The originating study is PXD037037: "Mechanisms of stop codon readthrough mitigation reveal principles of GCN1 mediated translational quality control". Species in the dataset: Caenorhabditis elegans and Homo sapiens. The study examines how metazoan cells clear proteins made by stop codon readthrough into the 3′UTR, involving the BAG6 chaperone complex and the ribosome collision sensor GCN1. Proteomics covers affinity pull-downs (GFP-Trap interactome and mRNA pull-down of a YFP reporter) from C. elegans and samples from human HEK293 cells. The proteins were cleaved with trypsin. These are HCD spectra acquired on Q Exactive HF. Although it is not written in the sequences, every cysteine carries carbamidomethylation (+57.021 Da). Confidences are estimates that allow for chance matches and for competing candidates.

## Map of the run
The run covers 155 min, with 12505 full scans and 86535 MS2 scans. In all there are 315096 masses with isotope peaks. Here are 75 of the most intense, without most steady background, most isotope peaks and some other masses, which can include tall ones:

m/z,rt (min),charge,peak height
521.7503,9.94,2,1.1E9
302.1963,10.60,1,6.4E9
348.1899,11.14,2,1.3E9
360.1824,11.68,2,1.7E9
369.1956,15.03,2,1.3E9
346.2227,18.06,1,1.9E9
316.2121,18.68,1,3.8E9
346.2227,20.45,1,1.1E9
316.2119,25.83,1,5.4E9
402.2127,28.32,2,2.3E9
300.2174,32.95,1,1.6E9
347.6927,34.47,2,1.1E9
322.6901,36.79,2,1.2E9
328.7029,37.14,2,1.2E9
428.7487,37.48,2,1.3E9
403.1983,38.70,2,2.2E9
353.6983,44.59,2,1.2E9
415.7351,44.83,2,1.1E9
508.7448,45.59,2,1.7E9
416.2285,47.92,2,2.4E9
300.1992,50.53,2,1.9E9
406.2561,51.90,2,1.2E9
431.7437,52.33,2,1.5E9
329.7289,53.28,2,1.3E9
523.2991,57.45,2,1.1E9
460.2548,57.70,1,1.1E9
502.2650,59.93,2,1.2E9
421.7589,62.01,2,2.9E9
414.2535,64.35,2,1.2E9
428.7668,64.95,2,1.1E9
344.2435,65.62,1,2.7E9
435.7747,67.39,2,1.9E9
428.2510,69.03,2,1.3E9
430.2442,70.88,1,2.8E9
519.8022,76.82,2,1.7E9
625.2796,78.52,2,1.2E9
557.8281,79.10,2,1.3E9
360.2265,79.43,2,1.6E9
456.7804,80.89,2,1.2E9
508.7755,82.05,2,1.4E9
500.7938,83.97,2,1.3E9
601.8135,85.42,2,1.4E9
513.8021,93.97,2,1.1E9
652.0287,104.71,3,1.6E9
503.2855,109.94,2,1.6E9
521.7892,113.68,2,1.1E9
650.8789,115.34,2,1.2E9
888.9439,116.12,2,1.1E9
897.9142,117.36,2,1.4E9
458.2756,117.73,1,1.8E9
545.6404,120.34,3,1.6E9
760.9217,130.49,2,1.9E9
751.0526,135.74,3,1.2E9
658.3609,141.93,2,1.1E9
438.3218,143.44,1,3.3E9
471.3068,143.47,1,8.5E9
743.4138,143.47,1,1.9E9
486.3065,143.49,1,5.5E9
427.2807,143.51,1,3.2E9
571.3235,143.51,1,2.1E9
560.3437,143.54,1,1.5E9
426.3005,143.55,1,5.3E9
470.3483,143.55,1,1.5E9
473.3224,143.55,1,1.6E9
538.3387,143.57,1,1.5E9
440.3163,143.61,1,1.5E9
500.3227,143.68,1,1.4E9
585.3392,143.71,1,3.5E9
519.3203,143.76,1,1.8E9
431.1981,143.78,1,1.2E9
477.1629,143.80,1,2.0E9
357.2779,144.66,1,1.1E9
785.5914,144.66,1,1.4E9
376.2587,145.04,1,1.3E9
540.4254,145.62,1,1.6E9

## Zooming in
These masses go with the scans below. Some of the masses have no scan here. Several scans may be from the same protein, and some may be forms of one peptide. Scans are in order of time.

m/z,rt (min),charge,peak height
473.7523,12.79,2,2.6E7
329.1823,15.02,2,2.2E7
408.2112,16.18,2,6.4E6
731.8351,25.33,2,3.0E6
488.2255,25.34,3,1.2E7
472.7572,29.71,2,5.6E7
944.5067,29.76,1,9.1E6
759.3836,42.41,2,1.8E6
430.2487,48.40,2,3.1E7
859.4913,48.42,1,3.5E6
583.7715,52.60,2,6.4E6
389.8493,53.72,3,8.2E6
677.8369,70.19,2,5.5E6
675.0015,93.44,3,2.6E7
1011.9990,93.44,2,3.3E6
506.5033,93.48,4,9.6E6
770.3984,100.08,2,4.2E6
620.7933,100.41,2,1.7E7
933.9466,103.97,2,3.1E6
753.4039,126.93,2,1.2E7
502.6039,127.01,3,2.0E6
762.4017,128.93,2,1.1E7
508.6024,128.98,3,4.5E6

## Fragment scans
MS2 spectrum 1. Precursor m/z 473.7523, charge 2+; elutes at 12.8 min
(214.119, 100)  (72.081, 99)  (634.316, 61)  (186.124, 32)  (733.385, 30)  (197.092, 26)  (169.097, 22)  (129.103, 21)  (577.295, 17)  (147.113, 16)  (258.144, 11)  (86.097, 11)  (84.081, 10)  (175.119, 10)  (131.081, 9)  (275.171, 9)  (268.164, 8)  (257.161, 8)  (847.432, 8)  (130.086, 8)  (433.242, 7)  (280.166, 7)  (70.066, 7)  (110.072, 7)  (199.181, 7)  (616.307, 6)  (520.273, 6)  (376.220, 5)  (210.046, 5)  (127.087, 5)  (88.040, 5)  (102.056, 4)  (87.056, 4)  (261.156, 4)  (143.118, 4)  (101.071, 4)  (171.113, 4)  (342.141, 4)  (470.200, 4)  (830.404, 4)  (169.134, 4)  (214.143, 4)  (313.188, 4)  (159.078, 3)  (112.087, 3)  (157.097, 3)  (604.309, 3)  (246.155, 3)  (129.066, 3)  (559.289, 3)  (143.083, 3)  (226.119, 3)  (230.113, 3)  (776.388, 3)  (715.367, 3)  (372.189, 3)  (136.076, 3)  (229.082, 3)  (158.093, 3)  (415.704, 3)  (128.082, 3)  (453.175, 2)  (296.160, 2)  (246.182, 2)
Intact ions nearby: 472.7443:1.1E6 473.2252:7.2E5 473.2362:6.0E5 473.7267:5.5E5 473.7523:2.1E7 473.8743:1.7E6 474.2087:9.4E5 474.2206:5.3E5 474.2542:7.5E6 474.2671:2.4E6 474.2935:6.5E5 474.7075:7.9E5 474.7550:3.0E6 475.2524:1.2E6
Proposed peptide: VNVGGSGTQK 0.99
Protein: Rab8 (rab-8, G5EFC1)
Identified fragments: 72.08 (Imm-V), 84.08 (Imm-K-17), 87.06 (Imm-N), 101.07 (Imm-Q), 129.10 (y1-18), 130.09 (y1-17), 131.08 (int GT-28), 147.11 (y1), 157.10 (int VG), 159.08 (int GT), 186.12 (a2), 197.09 (b2-17), 214.12 (b2), 230.11 (int TQ), 257.16 (y2-18), 258.14 (y2-17), 275.17 (y2), 296.16 (b3-17), 313.19 (b3), 376.22 (y3), 415.70 (y9-17(2+)), 433.24 (y4), 520.27 (y5), 559.29 (y6-18), 577.30 (y6), 616.31 (y7-18), 634.32 (y7), 715.37 (y8-18), 733.39 (y8), 830.40 (y9-17), 847.43 (y9)

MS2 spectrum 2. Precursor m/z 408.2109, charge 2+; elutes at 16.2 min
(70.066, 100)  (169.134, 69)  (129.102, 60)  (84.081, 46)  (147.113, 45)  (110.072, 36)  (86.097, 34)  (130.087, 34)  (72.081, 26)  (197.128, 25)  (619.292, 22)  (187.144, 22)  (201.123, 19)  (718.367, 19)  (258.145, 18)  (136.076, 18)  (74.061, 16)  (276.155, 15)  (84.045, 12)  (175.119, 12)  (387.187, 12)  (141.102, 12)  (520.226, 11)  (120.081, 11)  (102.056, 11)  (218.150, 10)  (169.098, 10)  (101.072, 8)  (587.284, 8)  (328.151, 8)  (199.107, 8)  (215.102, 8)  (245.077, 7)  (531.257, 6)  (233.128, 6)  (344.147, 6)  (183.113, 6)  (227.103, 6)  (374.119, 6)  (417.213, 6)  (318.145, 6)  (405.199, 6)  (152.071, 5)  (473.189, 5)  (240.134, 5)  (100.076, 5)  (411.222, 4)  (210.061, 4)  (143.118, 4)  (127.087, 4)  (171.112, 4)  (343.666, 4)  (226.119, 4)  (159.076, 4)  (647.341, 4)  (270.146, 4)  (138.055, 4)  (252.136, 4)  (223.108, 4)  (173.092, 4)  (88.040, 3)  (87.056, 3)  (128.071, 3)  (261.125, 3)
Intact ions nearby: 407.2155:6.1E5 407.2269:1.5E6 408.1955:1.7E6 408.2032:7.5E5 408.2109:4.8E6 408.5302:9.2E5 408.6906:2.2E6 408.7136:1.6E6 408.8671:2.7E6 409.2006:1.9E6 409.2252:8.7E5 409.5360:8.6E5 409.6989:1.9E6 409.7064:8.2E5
Proposed peptide: PVVDEEK 0.99
Protein: HMG box domain-containing protein (swsn-3, Q9BL39)
Identified fragments: 70.07 (Imm-P), 72.08 (Imm-V), 84.05 (Imm-E-18), 84.08 (Imm-K-17), 88.04 (Imm-D), 102.06 (Imm-E), 129.10 (y1-18), 130.09 (y1-17), 147.11 (y1), 169.13 (a2), 197.13 (b2), 215.10 (int VD), 245.08 (int DE), 258.15 (y2-18), 276.16 (y2), 344.15 (int VDE), 374.12 (int DEE), 387.19 (y3-18), 405.20 (y3), 411.22 (b4), 473.19 (int VDEE), 520.23 (y4), 619.29 (y5), 718.37 (y6)

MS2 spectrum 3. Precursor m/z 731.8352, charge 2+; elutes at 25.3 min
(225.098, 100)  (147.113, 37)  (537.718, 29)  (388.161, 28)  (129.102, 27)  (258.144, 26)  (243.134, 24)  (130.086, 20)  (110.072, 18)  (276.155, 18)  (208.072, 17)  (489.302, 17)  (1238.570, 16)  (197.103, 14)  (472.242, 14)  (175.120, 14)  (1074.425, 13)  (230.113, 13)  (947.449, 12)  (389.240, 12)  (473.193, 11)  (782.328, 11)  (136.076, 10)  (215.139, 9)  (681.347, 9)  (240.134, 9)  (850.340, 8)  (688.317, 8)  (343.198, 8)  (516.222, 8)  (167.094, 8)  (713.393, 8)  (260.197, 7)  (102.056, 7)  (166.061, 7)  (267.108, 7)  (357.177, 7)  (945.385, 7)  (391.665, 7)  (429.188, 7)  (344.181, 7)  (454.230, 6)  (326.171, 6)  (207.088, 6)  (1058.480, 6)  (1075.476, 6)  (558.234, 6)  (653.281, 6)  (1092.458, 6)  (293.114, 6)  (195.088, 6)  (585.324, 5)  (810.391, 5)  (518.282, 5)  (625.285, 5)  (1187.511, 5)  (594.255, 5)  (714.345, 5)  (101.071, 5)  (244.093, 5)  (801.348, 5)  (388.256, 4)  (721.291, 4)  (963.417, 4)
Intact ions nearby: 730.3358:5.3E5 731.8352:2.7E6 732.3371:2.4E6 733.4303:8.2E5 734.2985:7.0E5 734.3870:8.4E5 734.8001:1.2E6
Proposed peptide: SHYQHEYELEK 0.99
Protein: HMG box domain-containing protein (swsn-3, Q9BL39)
Identified fragments: 101.07 (Imm-Q), 102.06 (Imm-E), 110.07 (Imm-H), 129.10 (y1-18), 130.09 (y1-17), 136.08 (Imm-Y), 147.11 (y1), 197.10 (a2), 207.09 (b2-18), 215.14 (int EL-28), 225.10 (b2), 243.13 (int EL), 258.14 (y2-18), 267.11 (int HE), 276.16 (y2), 293.11 (int EY), 388.16 (b3), 389.24 (y3), 391.67 (b6(2+)), 429.19 (int HYQ), 473.19 (b7(2+)), 516.22 (b4), 518.28 (y4), 537.72 (b8(2+)), 558.23 (int YQHE), 594.26 (b9(2+)), 625.29 (a5), 653.28 (b5), 681.35 (y5), 688.32 (y10(2+)), 782.33 (b6), 810.39 (y6), 945.39 (b7), 947.45 (y7), 1058.48 (y8-17), 1074.43 (b8), 1187.51 (b9), 1238.57 (y9)

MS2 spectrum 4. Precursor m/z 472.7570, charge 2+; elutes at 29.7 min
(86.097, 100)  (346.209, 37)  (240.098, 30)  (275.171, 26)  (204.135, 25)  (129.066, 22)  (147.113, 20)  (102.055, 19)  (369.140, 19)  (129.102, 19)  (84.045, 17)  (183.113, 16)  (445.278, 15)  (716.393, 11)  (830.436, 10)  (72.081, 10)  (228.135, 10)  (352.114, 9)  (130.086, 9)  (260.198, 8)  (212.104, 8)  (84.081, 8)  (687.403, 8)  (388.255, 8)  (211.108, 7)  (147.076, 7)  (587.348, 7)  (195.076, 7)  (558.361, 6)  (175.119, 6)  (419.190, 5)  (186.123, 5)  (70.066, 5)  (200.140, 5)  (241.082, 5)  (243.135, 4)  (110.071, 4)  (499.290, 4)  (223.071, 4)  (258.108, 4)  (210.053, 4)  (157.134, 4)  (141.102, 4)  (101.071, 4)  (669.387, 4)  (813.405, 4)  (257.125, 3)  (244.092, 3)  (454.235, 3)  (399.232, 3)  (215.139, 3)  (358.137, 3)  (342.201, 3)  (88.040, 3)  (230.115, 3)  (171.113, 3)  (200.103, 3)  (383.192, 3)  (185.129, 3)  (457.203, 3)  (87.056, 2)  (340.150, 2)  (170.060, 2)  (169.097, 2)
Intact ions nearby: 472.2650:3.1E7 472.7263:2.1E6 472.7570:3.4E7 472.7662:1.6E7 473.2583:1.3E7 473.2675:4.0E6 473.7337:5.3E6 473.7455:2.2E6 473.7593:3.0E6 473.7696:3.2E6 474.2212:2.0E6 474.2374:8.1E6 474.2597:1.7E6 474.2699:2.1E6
Proposed peptide: EQELVAAGK 0.99
Protein: Ribosome-binding protein 1 (tcc-1, Q9GRZ9)
Identified fragments: 72.08 (Imm-V), 84.05 (Imm-E-18), 84.08 (Imm-K-17), 86.10 (Imm-L/I), 101.07 (Imm-Q), 102.06 (a1), 129.07 (int AG), 129.10 (y1-18), 130.09 (y1-17), 147.11 (y1), 171.11 (int VA), 186.12 (y2-18), 200.10 (int AAG), 204.14 (y2), 215.14 (int EL-28), 230.12 (a2), 240.10 (b2-18), 241.08 (b2-17), 243.14 (int EL), 258.11 (b2), 275.17 (y3), 342.20 (int ELV), 346.21 (y4), 369.14 (b3-18), 399.23 (y8-18(2+)), 445.28 (y5), 558.36 (y6), 669.39 (y7-18), 687.40 (y7)

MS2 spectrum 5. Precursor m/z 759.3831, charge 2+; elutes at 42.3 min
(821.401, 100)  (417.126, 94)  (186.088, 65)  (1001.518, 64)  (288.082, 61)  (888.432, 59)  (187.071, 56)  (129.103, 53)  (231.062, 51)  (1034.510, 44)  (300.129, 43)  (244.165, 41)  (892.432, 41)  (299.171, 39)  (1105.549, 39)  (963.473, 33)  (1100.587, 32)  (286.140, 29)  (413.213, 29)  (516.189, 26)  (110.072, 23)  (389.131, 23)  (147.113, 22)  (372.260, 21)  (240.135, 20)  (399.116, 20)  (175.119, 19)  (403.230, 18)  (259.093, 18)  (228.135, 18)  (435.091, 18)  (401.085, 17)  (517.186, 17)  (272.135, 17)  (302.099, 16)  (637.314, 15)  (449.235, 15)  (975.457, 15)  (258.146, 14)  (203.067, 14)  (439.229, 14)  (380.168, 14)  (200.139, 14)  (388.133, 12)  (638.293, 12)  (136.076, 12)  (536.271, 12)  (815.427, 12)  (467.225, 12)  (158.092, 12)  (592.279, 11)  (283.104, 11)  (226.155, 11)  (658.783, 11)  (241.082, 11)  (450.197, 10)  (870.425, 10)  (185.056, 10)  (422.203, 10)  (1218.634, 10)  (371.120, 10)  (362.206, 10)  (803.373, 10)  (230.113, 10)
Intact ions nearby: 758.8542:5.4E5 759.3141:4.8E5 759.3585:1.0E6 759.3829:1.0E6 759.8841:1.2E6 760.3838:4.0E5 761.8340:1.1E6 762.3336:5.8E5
Proposed peptide: NANLAAAAPSTSSGASK 0.99
Protein: Ribosome-binding protein 1 (tcc-1, Q9GRZ9)
Identified fragments: 129.10 (y1-18), 147.11 (y1), 158.09 (a2), 186.09 (b2), 240.14 (int AAP), 272.14 (a3), 283.10 (b3-17), 286.14 (int PST), 299.17 (int ANL), 300.13 (b3), 362.21 (y4), 413.21 (b4), 449.24 (y5), 467.23 (b5-17), 536.27 (y6), 637.31 (y7), 821.40 (y9), 892.43 (y10), 963.47 (y11), 1034.51 (y12), 1105.55 (y13), 1218.63 (y14)

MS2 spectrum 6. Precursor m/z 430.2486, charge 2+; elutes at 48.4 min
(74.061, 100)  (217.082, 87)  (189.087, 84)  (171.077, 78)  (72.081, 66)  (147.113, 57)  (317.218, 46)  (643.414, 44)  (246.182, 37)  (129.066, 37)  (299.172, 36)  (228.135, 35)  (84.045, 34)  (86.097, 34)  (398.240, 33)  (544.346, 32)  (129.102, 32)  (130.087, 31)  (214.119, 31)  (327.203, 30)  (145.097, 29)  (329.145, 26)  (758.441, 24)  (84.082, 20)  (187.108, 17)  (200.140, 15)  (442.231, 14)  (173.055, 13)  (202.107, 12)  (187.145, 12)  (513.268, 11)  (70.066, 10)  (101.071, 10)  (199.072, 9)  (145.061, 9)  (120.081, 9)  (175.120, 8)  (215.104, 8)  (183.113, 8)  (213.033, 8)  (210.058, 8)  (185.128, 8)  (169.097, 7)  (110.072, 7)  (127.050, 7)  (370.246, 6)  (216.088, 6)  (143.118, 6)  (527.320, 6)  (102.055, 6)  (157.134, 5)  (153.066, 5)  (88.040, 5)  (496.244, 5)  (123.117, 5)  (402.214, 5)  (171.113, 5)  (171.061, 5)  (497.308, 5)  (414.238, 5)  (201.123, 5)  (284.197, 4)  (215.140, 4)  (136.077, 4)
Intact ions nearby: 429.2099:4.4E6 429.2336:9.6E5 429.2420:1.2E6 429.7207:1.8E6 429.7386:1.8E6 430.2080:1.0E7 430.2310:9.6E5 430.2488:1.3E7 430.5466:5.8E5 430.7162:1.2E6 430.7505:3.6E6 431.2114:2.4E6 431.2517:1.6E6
Proposed peptide: TDVNIAVK 0.99
Protein: Aldehyde dehydrogenase domain-containing protein (alh-1, Q20780)
Identified fragments: 72.08 (Imm-V), 74.06 (a1), 84.08 (Imm-K-17), 86.10 (Imm-L/I), 88.04 (Imm-D), 129.10 (y1-18), 130.09 (y1-17), 143.12 (int AV-28), 147.11 (y1), 157.13 (int IA-28), 171.11 (int AV), 185.13 (int IA), 187.11 (int DV-28), 189.09 (a2), 199.07 (b2-18), 200.14 (int NI-28), 214.12 (int VN), 215.10 (int DV), 217.08 (b2), 228.14 (int NI), 246.18 (y2), 284.20 (int IAV), 299.17 (int NIA), 317.22 (y3), 327.20 (int VNI), 329.15 (int DVN), 398.24 (int VNIA), 442.23 (int DVNI), 527.32 (y5-17), 544.35 (y5), 643.41 (y6), 758.44 (y7)

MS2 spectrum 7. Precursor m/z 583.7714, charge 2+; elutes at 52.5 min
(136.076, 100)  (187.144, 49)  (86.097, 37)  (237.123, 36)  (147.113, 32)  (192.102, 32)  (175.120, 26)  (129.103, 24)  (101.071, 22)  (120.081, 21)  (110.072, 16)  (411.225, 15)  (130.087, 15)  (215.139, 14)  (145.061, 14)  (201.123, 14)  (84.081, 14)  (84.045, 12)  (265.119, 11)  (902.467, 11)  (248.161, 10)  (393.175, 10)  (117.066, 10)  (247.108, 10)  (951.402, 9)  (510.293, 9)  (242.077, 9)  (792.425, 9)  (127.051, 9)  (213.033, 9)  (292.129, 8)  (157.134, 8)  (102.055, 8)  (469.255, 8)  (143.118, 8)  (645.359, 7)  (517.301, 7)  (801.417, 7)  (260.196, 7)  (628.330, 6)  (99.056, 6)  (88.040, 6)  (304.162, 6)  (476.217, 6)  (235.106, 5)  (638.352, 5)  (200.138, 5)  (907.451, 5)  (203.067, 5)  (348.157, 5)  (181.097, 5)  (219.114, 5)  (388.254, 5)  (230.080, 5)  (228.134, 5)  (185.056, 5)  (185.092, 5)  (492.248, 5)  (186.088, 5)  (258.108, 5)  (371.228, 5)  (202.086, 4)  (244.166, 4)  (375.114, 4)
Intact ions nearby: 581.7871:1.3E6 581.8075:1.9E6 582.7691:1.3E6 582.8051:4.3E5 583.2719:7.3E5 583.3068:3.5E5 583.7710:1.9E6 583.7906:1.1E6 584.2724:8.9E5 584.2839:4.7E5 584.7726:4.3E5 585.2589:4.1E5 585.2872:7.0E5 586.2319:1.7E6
Proposed peptide: GSDDFQEQLK 0.99
Protein: HMG box domain-containing protein (swsn-3, Q9BL39)
Identified fragments: 84.05 (Imm-E-18), 84.08 (Imm-K-17), 86.10 (Imm-L/I), 88.04 (Imm-D), 101.07 (Imm-Q), 102.06 (Imm-E), 117.07 (a2), 120.08 (Imm-F), 127.05 (b2-18), 129.10 (y1-18), 130.09 (y1-17), 145.06 (b2), 147.11 (y1), 242.08 (b3-18), 260.20 (y2), 371.23 (y3-17), 375.11 (b4), 388.25 (y3), 517.30 (y4), 628.33 (y5-17), 645.36 (y5), 792.43 (y6), 907.45 (y7)

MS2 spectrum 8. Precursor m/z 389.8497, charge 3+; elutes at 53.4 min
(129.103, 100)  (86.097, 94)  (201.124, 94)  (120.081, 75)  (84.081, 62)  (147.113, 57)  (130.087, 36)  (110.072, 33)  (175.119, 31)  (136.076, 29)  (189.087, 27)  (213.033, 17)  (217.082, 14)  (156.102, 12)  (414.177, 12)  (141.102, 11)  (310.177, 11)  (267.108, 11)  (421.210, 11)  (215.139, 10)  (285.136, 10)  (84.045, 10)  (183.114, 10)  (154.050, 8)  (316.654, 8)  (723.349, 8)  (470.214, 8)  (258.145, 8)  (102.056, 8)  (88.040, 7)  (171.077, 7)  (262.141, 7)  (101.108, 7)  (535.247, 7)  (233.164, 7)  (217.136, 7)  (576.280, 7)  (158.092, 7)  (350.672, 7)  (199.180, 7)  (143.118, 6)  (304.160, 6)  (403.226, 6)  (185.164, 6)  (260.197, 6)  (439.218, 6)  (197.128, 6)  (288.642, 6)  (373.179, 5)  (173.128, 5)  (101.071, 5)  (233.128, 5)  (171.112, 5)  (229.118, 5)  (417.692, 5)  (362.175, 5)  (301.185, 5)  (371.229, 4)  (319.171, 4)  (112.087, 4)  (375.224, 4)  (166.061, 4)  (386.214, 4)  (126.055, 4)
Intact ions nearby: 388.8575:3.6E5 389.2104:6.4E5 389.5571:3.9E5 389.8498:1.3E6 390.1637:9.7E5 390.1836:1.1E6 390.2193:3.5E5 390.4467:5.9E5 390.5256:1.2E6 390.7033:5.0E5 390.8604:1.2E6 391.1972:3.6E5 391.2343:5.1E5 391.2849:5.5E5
Proposed peptide: DISEFHEYK 0.99
Protein: Ribosome-binding protein 1 (tcc-1, Q9GRZ9)
Identified fragments: 84.05 (Imm-E-18), 84.08 (Imm-K-17), 86.10 (Imm-L/I), 88.04 (a1), 101.11 (Imm-K), 102.06 (Imm-E), 110.07 (Imm-H), 120.08 (Imm-F), 129.10 (y1-18), 130.09 (y1-17), 136.08 (Imm-Y), 147.11 (y1), 189.09 (int SE-28), 201.12 (a2), 217.08 (int SE), 229.12 (b2), 267.11 (int HE), 285.14 (int FH), 288.64 (y4(2+)), 310.18 (y2), 362.18 (y5(2+)), 414.18 (int EFH), 417.69 (y6-18(2+)), 421.21 (y3-18), 439.22 (y3), 470.21 (y7(2+)), 576.28 (y4), 723.35 (y5)

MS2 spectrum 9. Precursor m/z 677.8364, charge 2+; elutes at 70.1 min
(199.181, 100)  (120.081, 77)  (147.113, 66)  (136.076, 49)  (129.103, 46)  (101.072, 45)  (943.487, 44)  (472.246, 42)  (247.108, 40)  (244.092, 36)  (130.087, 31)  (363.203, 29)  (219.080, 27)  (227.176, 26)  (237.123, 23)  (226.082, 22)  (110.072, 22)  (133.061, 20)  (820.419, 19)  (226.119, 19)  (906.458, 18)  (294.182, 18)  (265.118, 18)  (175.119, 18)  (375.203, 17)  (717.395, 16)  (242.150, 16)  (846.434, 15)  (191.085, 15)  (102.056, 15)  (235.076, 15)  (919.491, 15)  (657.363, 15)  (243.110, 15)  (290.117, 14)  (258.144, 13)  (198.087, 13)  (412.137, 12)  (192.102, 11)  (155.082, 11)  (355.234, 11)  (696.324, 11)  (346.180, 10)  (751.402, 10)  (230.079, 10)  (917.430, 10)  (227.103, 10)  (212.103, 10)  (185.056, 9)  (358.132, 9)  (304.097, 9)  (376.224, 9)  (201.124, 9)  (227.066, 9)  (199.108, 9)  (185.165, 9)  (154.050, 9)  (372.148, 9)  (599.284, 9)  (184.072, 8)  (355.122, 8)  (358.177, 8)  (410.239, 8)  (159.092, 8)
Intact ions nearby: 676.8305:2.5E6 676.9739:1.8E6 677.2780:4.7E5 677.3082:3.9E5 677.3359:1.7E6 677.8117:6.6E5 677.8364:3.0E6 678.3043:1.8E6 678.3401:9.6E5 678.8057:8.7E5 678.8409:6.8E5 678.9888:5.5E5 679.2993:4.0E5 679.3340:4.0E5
Proposed peptide: YTFPEGQGAASVK 0.90
Protein: Major sperm protein (CELE_F36D3.4, O45462)
Identified fragments: 101.07 (Imm-Q), 102.06 (Imm-E), 120.08 (Imm-F), 129.10 (y1-18), 130.09 (y1-17), 136.08 (Imm-Y), 147.11 (y1), 237.12 (a2), 243.11 (int GQG), 247.11 (b2-18), 258.14 (y6-17(2+)), 265.12 (b2), 346.18 (int TFP), 472.25 (y10(2+)), 717.40 (y8), 846.43 (y9), 943.49 (y10)

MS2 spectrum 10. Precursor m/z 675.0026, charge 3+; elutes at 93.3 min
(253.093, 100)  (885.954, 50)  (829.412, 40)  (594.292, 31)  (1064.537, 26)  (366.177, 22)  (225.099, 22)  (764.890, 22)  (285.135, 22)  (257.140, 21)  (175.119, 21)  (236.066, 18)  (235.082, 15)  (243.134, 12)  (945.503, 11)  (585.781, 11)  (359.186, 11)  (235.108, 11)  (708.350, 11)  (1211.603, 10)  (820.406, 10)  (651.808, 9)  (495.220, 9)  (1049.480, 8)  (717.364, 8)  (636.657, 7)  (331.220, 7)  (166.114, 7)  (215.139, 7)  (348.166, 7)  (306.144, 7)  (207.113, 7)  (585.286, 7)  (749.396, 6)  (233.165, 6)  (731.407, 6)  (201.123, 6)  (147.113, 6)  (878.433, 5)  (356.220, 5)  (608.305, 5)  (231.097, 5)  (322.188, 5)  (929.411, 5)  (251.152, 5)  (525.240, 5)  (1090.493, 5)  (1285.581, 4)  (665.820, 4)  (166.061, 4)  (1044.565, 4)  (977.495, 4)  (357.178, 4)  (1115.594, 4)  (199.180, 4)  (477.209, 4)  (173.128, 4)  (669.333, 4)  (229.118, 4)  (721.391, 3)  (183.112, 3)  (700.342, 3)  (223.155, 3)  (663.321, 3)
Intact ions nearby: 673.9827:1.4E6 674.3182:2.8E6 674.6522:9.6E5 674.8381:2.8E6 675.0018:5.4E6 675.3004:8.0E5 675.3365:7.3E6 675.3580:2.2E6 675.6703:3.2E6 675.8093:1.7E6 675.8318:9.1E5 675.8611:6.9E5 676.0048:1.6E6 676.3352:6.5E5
Proposed peptide: DHLELIDQLNDEQERR 0.99
Protein: Ribosome-binding protein 1 (tcc-1, Q9GRZ9)
Identified fragments: 166.11 (y2(2+)), 175.12 (y1), 201.12 (int ID-28), 215.14 (int LE-28), 223.16 (int HL-28), 225.10 (a2), 229.12 (int ID), 235.08 (b2-18), 243.13 (int LE), 251.15 (int HL), 253.09 (b2), 331.22 (y2), 348.17 (b3-18), 356.22 (int LEL), 357.18 (int IDQ), 359.19 (y5(2+)), 366.18 (b3), 477.21 (b4-18), 495.22 (b4), 585.29 (y9-18(2+)), 585.78 (y9-17(2+)), 594.29 (y9(2+)), 608.31 (b5), 636.66 (y15(3+)), 651.81 (y10(2+)), 700.34 (y5-17), 708.35 (y11(2+)), 717.36 (y5), 721.39 (b6), 764.89 (y12(2+)), 820.41 (y13-18(2+)), 829.41 (y13(2+)), 885.95 (y14(2+)), 929.41 (y7-17), 1285.58 (y10-17)

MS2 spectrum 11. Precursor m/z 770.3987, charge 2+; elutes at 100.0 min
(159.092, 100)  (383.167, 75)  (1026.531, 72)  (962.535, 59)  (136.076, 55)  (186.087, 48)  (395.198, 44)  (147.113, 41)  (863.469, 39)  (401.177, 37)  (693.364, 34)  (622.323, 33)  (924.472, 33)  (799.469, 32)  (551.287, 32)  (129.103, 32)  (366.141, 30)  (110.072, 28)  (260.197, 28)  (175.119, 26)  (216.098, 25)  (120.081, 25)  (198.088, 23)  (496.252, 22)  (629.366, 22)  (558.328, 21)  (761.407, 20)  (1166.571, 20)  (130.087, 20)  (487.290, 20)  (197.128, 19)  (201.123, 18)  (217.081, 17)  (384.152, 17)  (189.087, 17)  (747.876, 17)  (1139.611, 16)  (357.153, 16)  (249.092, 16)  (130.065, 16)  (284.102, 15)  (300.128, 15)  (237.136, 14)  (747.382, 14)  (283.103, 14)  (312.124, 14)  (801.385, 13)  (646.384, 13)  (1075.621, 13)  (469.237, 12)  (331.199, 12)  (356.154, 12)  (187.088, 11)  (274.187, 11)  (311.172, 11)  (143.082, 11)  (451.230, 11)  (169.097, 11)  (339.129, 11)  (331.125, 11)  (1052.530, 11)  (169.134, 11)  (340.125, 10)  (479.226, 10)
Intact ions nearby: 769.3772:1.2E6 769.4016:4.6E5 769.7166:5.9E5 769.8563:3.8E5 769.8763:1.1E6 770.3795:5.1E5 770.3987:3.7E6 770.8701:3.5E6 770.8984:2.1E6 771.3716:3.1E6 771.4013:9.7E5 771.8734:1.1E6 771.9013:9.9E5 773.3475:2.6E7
Proposed peptide: ANNTIYGLAAGVM(ox)TK 0.99
Protein: Aldehyde dehydrogenase domain-containing protein (alh-1, Q20780)
Identified fragments: 129.10 (y1-18), 130.09 (y1-17), 136.08 (Imm-Y), 147.11 (y1), 186.09 (b2), 283.10 (b3-17), 300.13 (b3), 331.20 (y3-64), 383.17 (b4-18), 384.15 (b4-17), 395.20 (y3), 401.18 (b4), 487.29 (y5-64), 496.25 (b5-18), 551.29 (y5), 558.33 (y6-64), 622.32 (y6), 629.37 (y7-64), 693.36 (y7), 799.47 (y9-64), 863.47 (y9), 962.54 (y10-64), 1026.53 (y10), 1075.62 (y11-64), 1139.61 (y11)
Probably co-isolated: STWNQYDASEVLK, charge 2, m/z 770.87; its peaks: 189.09 (b2), 260.20 (y2), 761.41 (y7), 924.47 (y8), 1052.53 (y9), 1166.57 (y10)

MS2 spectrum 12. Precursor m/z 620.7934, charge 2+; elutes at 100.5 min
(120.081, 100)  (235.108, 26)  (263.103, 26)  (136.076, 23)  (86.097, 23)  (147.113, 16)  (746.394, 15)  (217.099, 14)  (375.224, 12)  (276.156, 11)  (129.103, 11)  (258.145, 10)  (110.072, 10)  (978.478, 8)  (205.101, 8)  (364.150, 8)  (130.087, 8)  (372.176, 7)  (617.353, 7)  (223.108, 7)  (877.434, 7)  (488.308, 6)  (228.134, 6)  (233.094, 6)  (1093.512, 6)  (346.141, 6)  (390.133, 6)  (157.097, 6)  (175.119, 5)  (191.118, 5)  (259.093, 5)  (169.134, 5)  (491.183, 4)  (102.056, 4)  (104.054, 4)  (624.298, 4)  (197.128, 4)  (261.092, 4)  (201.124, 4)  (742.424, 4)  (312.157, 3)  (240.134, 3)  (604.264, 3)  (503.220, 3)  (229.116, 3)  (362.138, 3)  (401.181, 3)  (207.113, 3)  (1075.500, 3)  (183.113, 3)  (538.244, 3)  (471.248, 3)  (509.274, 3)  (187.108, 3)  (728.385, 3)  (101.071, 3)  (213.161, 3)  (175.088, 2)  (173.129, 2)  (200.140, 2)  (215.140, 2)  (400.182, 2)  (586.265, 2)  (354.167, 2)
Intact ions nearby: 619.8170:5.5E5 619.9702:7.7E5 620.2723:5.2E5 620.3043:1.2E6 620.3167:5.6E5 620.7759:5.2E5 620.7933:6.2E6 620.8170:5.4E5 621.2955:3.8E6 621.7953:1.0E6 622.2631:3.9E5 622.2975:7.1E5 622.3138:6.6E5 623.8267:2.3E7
Proposed peptide: FDTMEELVEK 0.99
Protein: Aldehyde dehydrogenase domain-containing protein (alh-1, Q20780)
Identified fragments: 86.10 (Imm-L/I), 102.06 (Imm-E), 104.05 (Imm-M), 120.08 (Imm-F), 129.10 (y1-18), 130.09 (y1-17), 147.11 (y1), 201.12 (int VE-28), 205.10 (int TM-28), 213.16 (int LV), 229.12 (int VE), 233.09 (int TM), 235.11 (a2), 258.15 (y2-18), 259.09 (int EE), 261.09 (int ME), 263.10 (b2), 276.16 (y2), 346.14 (b3-18), 354.17 (int EEL-18), 362.14 (int TME), 364.15 (b3), 372.18 (int EEL), 375.22 (y3), 390.13 (int MEE), 471.25 (int EELV), 488.31 (y4), 491.18 (int TMEE), 503.22 (int MEEL), 617.35 (y5), 728.39 (y6-18), 746.39 (y6), 877.43 (y7), 978.48 (y8), 1075.50 (y9-18), 1093.51 (y9)

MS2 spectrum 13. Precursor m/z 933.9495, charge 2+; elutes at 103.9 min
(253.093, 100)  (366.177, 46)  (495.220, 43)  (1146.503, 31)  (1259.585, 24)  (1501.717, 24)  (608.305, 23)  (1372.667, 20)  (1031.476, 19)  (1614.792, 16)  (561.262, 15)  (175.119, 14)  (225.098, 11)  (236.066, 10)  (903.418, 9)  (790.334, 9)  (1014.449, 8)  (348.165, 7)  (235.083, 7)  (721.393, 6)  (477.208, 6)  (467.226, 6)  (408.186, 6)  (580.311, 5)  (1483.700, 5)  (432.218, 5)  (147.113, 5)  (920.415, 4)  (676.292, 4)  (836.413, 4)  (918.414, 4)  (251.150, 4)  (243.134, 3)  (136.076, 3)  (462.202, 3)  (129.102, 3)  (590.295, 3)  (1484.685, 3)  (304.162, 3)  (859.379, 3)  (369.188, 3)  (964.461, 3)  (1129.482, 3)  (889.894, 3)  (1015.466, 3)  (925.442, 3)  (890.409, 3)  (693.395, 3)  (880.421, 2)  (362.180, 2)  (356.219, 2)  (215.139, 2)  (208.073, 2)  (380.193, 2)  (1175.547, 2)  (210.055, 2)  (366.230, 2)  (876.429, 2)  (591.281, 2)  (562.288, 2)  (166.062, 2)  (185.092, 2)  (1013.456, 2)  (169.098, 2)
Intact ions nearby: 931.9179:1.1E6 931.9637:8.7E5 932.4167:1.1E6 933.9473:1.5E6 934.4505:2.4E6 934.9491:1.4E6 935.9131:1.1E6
Relative to scan 10, this peptide measures about 156.10 Da lighter. Recurring here: scan 10's b2, b3, b4, b5, b6 and y1. Moved by the same mass: scan 10's y5 to 561.26 (y4 here).
Proposed peptide: DHLELIDQLNDEQER 0.99
Protein: Ribosome-binding protein 1 (tcc-1, Q9GRZ9)
Identified fragments: 175.12 (y1), 215.14 (int LE-28), 225.10 (a2), 235.08 (b2-18), 243.13 (int LE), 251.15 (int HL), 253.09 (b2), 304.16 (y2), 348.17 (b3-18), 356.22 (int LEL), 362.18 (int HLE-18), 366.18 (b3), 380.19 (int HLE), 432.22 (y3), 467.23 (a4), 477.21 (b4-18), 495.22 (b4), 561.26 (y4), 580.31 (a5), 590.30 (b5-18), 608.31 (b5), 676.29 (y5), 693.40 (a6), 721.39 (b6), 790.33 (y6), 836.41 (b7), 876.43 (y14(2+)), 903.42 (y7), 925.44 (parent-17(2+)), 964.46 (b8), 1013.46 (y8-18), 1014.45 (y8-17), 1031.48 (y8), 1129.48 (y9-17), 1146.50 (y9), 1259.59 (y10), 1372.67 (y11), 1483.70 (y12-18), 1484.69 (y12-17), 1501.72 (y12), 1614.79 (y13)

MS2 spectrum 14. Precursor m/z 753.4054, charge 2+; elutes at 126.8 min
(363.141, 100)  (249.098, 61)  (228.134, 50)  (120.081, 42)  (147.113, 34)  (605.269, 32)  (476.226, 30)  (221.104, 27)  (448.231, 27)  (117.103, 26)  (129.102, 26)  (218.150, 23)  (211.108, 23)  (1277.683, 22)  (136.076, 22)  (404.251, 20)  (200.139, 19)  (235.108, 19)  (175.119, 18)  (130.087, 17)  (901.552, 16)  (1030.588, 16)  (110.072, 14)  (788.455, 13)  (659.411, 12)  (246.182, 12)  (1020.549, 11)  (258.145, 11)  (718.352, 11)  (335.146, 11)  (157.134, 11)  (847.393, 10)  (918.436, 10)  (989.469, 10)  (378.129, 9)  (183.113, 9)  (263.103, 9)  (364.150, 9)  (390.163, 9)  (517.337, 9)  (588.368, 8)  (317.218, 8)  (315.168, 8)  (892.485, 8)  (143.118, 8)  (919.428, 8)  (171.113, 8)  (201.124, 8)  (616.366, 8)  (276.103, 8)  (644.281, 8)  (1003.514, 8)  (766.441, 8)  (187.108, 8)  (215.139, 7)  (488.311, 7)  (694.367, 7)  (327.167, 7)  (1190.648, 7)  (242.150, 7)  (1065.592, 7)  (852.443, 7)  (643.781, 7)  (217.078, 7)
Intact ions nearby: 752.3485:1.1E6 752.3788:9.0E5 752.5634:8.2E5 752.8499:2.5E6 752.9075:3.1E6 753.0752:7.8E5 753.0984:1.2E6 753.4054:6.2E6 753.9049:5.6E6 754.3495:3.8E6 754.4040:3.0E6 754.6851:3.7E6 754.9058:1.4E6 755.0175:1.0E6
Proposed peptide: (pyro)-QHNLELEAALSVAK 0.99
Protein: Ribosome-binding protein 1 (tcc-1, Q9GRZ9)
Identified fragments: 110.07 (Imm-H), 129.10 (y1-18), 130.09 (y1-17), 143.12 (int VA-28), 147.11 (y1), 171.11 (int VA), 187.11 (int SV), 200.14 (y2-18), 201.12 (y2-17), 218.15 (y2), 221.10 (a2), 228.13 (int NL), 249.10 (b2), 258.15 (int SVA), 317.22 (y3), 335.15 (a3), 363.14 (b3), 404.25 (y4), 448.23 (a4), 476.23 (b4), 517.34 (y5), 588.37 (y6), 605.27 (b5), 659.41 (y7), 718.35 (b6), 788.46 (y8), 847.39 (b7), 918.44 (b8), 989.47 (b9), 1030.59 (y10)

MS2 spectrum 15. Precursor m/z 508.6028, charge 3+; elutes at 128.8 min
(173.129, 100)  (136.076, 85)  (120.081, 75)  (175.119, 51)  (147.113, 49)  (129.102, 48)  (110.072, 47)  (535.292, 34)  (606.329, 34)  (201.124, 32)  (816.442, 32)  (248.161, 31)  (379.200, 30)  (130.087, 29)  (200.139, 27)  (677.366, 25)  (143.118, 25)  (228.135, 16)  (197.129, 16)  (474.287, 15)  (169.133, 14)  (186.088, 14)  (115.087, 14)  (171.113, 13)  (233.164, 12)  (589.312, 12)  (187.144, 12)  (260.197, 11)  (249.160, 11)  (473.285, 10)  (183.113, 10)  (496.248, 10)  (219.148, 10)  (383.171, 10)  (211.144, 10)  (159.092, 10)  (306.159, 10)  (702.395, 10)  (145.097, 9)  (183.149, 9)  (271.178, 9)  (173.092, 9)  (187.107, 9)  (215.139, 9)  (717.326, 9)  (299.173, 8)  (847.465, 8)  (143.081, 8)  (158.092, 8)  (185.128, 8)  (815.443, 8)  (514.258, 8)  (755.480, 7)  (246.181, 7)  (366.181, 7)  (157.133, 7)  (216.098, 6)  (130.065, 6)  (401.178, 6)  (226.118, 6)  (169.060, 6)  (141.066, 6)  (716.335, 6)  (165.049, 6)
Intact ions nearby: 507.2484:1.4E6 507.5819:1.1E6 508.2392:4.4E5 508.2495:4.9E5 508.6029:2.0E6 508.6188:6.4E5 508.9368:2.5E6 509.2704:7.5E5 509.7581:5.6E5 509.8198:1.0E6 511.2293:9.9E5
Against scan 11, this peptide measures about 16.00 Da lighter. Shared peaks include scan 11's b2, b4 and y1. Shifted by that mass: that scan's y3 to 379.20, y5 to 535.29, y6 to 606.33, y7 to 677.37, y9 to 847.47.
Proposed peptide: ANNTIYGLAAGVMTK 0.99
Protein: Aldehyde dehydrogenase domain-containing protein (alh-1, Q20780)
Identified fragments: 129.10 (y1-18), 130.09 (y1-17), 136.08 (Imm-Y), 147.11 (y1), 158.09 (a2), 169.06 (b2-17), 186.09 (b2), 228.14 (int AGV), 248.16 (y2), 299.17 (int AAGV), 379.20 (y3), 383.17 (b4-18), 401.18 (b4), 496.25 (b5-18), 514.26 (b5), 535.29 (y5), 606.33 (y6), 677.37 (y7), 716.34 (b7-18), 717.33 (b7-17), 847.47 (y9)

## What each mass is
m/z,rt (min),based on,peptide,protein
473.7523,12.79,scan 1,VNVGGSGTQK,rab-8
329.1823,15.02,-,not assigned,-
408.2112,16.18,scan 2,PVVDEEK,swsn-3
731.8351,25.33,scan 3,SHYQHEYELEK,swsn-3
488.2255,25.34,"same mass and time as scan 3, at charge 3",SHYQHEYELEK,swsn-3
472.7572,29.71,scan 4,EQELVAAGK,tcc-1
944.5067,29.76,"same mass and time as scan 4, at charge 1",EQELVAAGK,tcc-1
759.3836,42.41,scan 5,NANLAAAAPSTSSGASK,tcc-1
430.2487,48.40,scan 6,TDVNIAVK,alh-1
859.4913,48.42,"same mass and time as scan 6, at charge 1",TDVNIAVK,alh-1
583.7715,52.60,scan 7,GSDDFQEQLK,swsn-3
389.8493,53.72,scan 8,DISEFHEYK,tcc-1
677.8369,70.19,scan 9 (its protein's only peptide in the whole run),YTFPEGQGAASVK,Major sperm protein (O45462) (rests on one peptide)
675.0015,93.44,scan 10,DHLELIDQLNDEQERR,tcc-1
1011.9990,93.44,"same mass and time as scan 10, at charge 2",DHLELIDQLNDEQERR,tcc-1
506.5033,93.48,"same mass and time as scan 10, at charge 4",DHLELIDQLNDEQERR,tcc-1
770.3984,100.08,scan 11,ANNTIYGLAAGVM(ox)TK,alh-1
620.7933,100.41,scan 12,FDTMEELVEK,alh-1
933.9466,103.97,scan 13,DHLELIDQLNDEQER,tcc-1
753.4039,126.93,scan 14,(pyro)-QHNLELEAALSVAK,tcc-1
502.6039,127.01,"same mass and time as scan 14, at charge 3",(pyro)-QHNLELEAALSVAK,tcc-1
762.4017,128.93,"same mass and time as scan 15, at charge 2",ANNTIYGLAAGVMTK,alh-1
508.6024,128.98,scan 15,ANNTIYGLAAGVMTK,alh-1

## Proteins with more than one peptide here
- Scans 2, 3 and 7: 3 peptides of HMG box domain-containing protein (swsn-3, Q9BL39). These scans cover residues 73-83, 214-223 and 230-236 of its 338 residues.
- Scans 4, 5, 8, 10, 13 and 14: 6 peptides of Ribosome-binding protein 1 (tcc-1, Q9GRZ9). These scans cover residues 261-269, 371-384, 419-427, 497-513 and 648-663 of its 676 residues.
- Scans 6, 11, 12 and 15: 3 peptides of Aldehyde dehydrogenase domain-containing protein (alh-1, Q20780). These scans cover residues 67-74 and 420-444 of its 510 residues.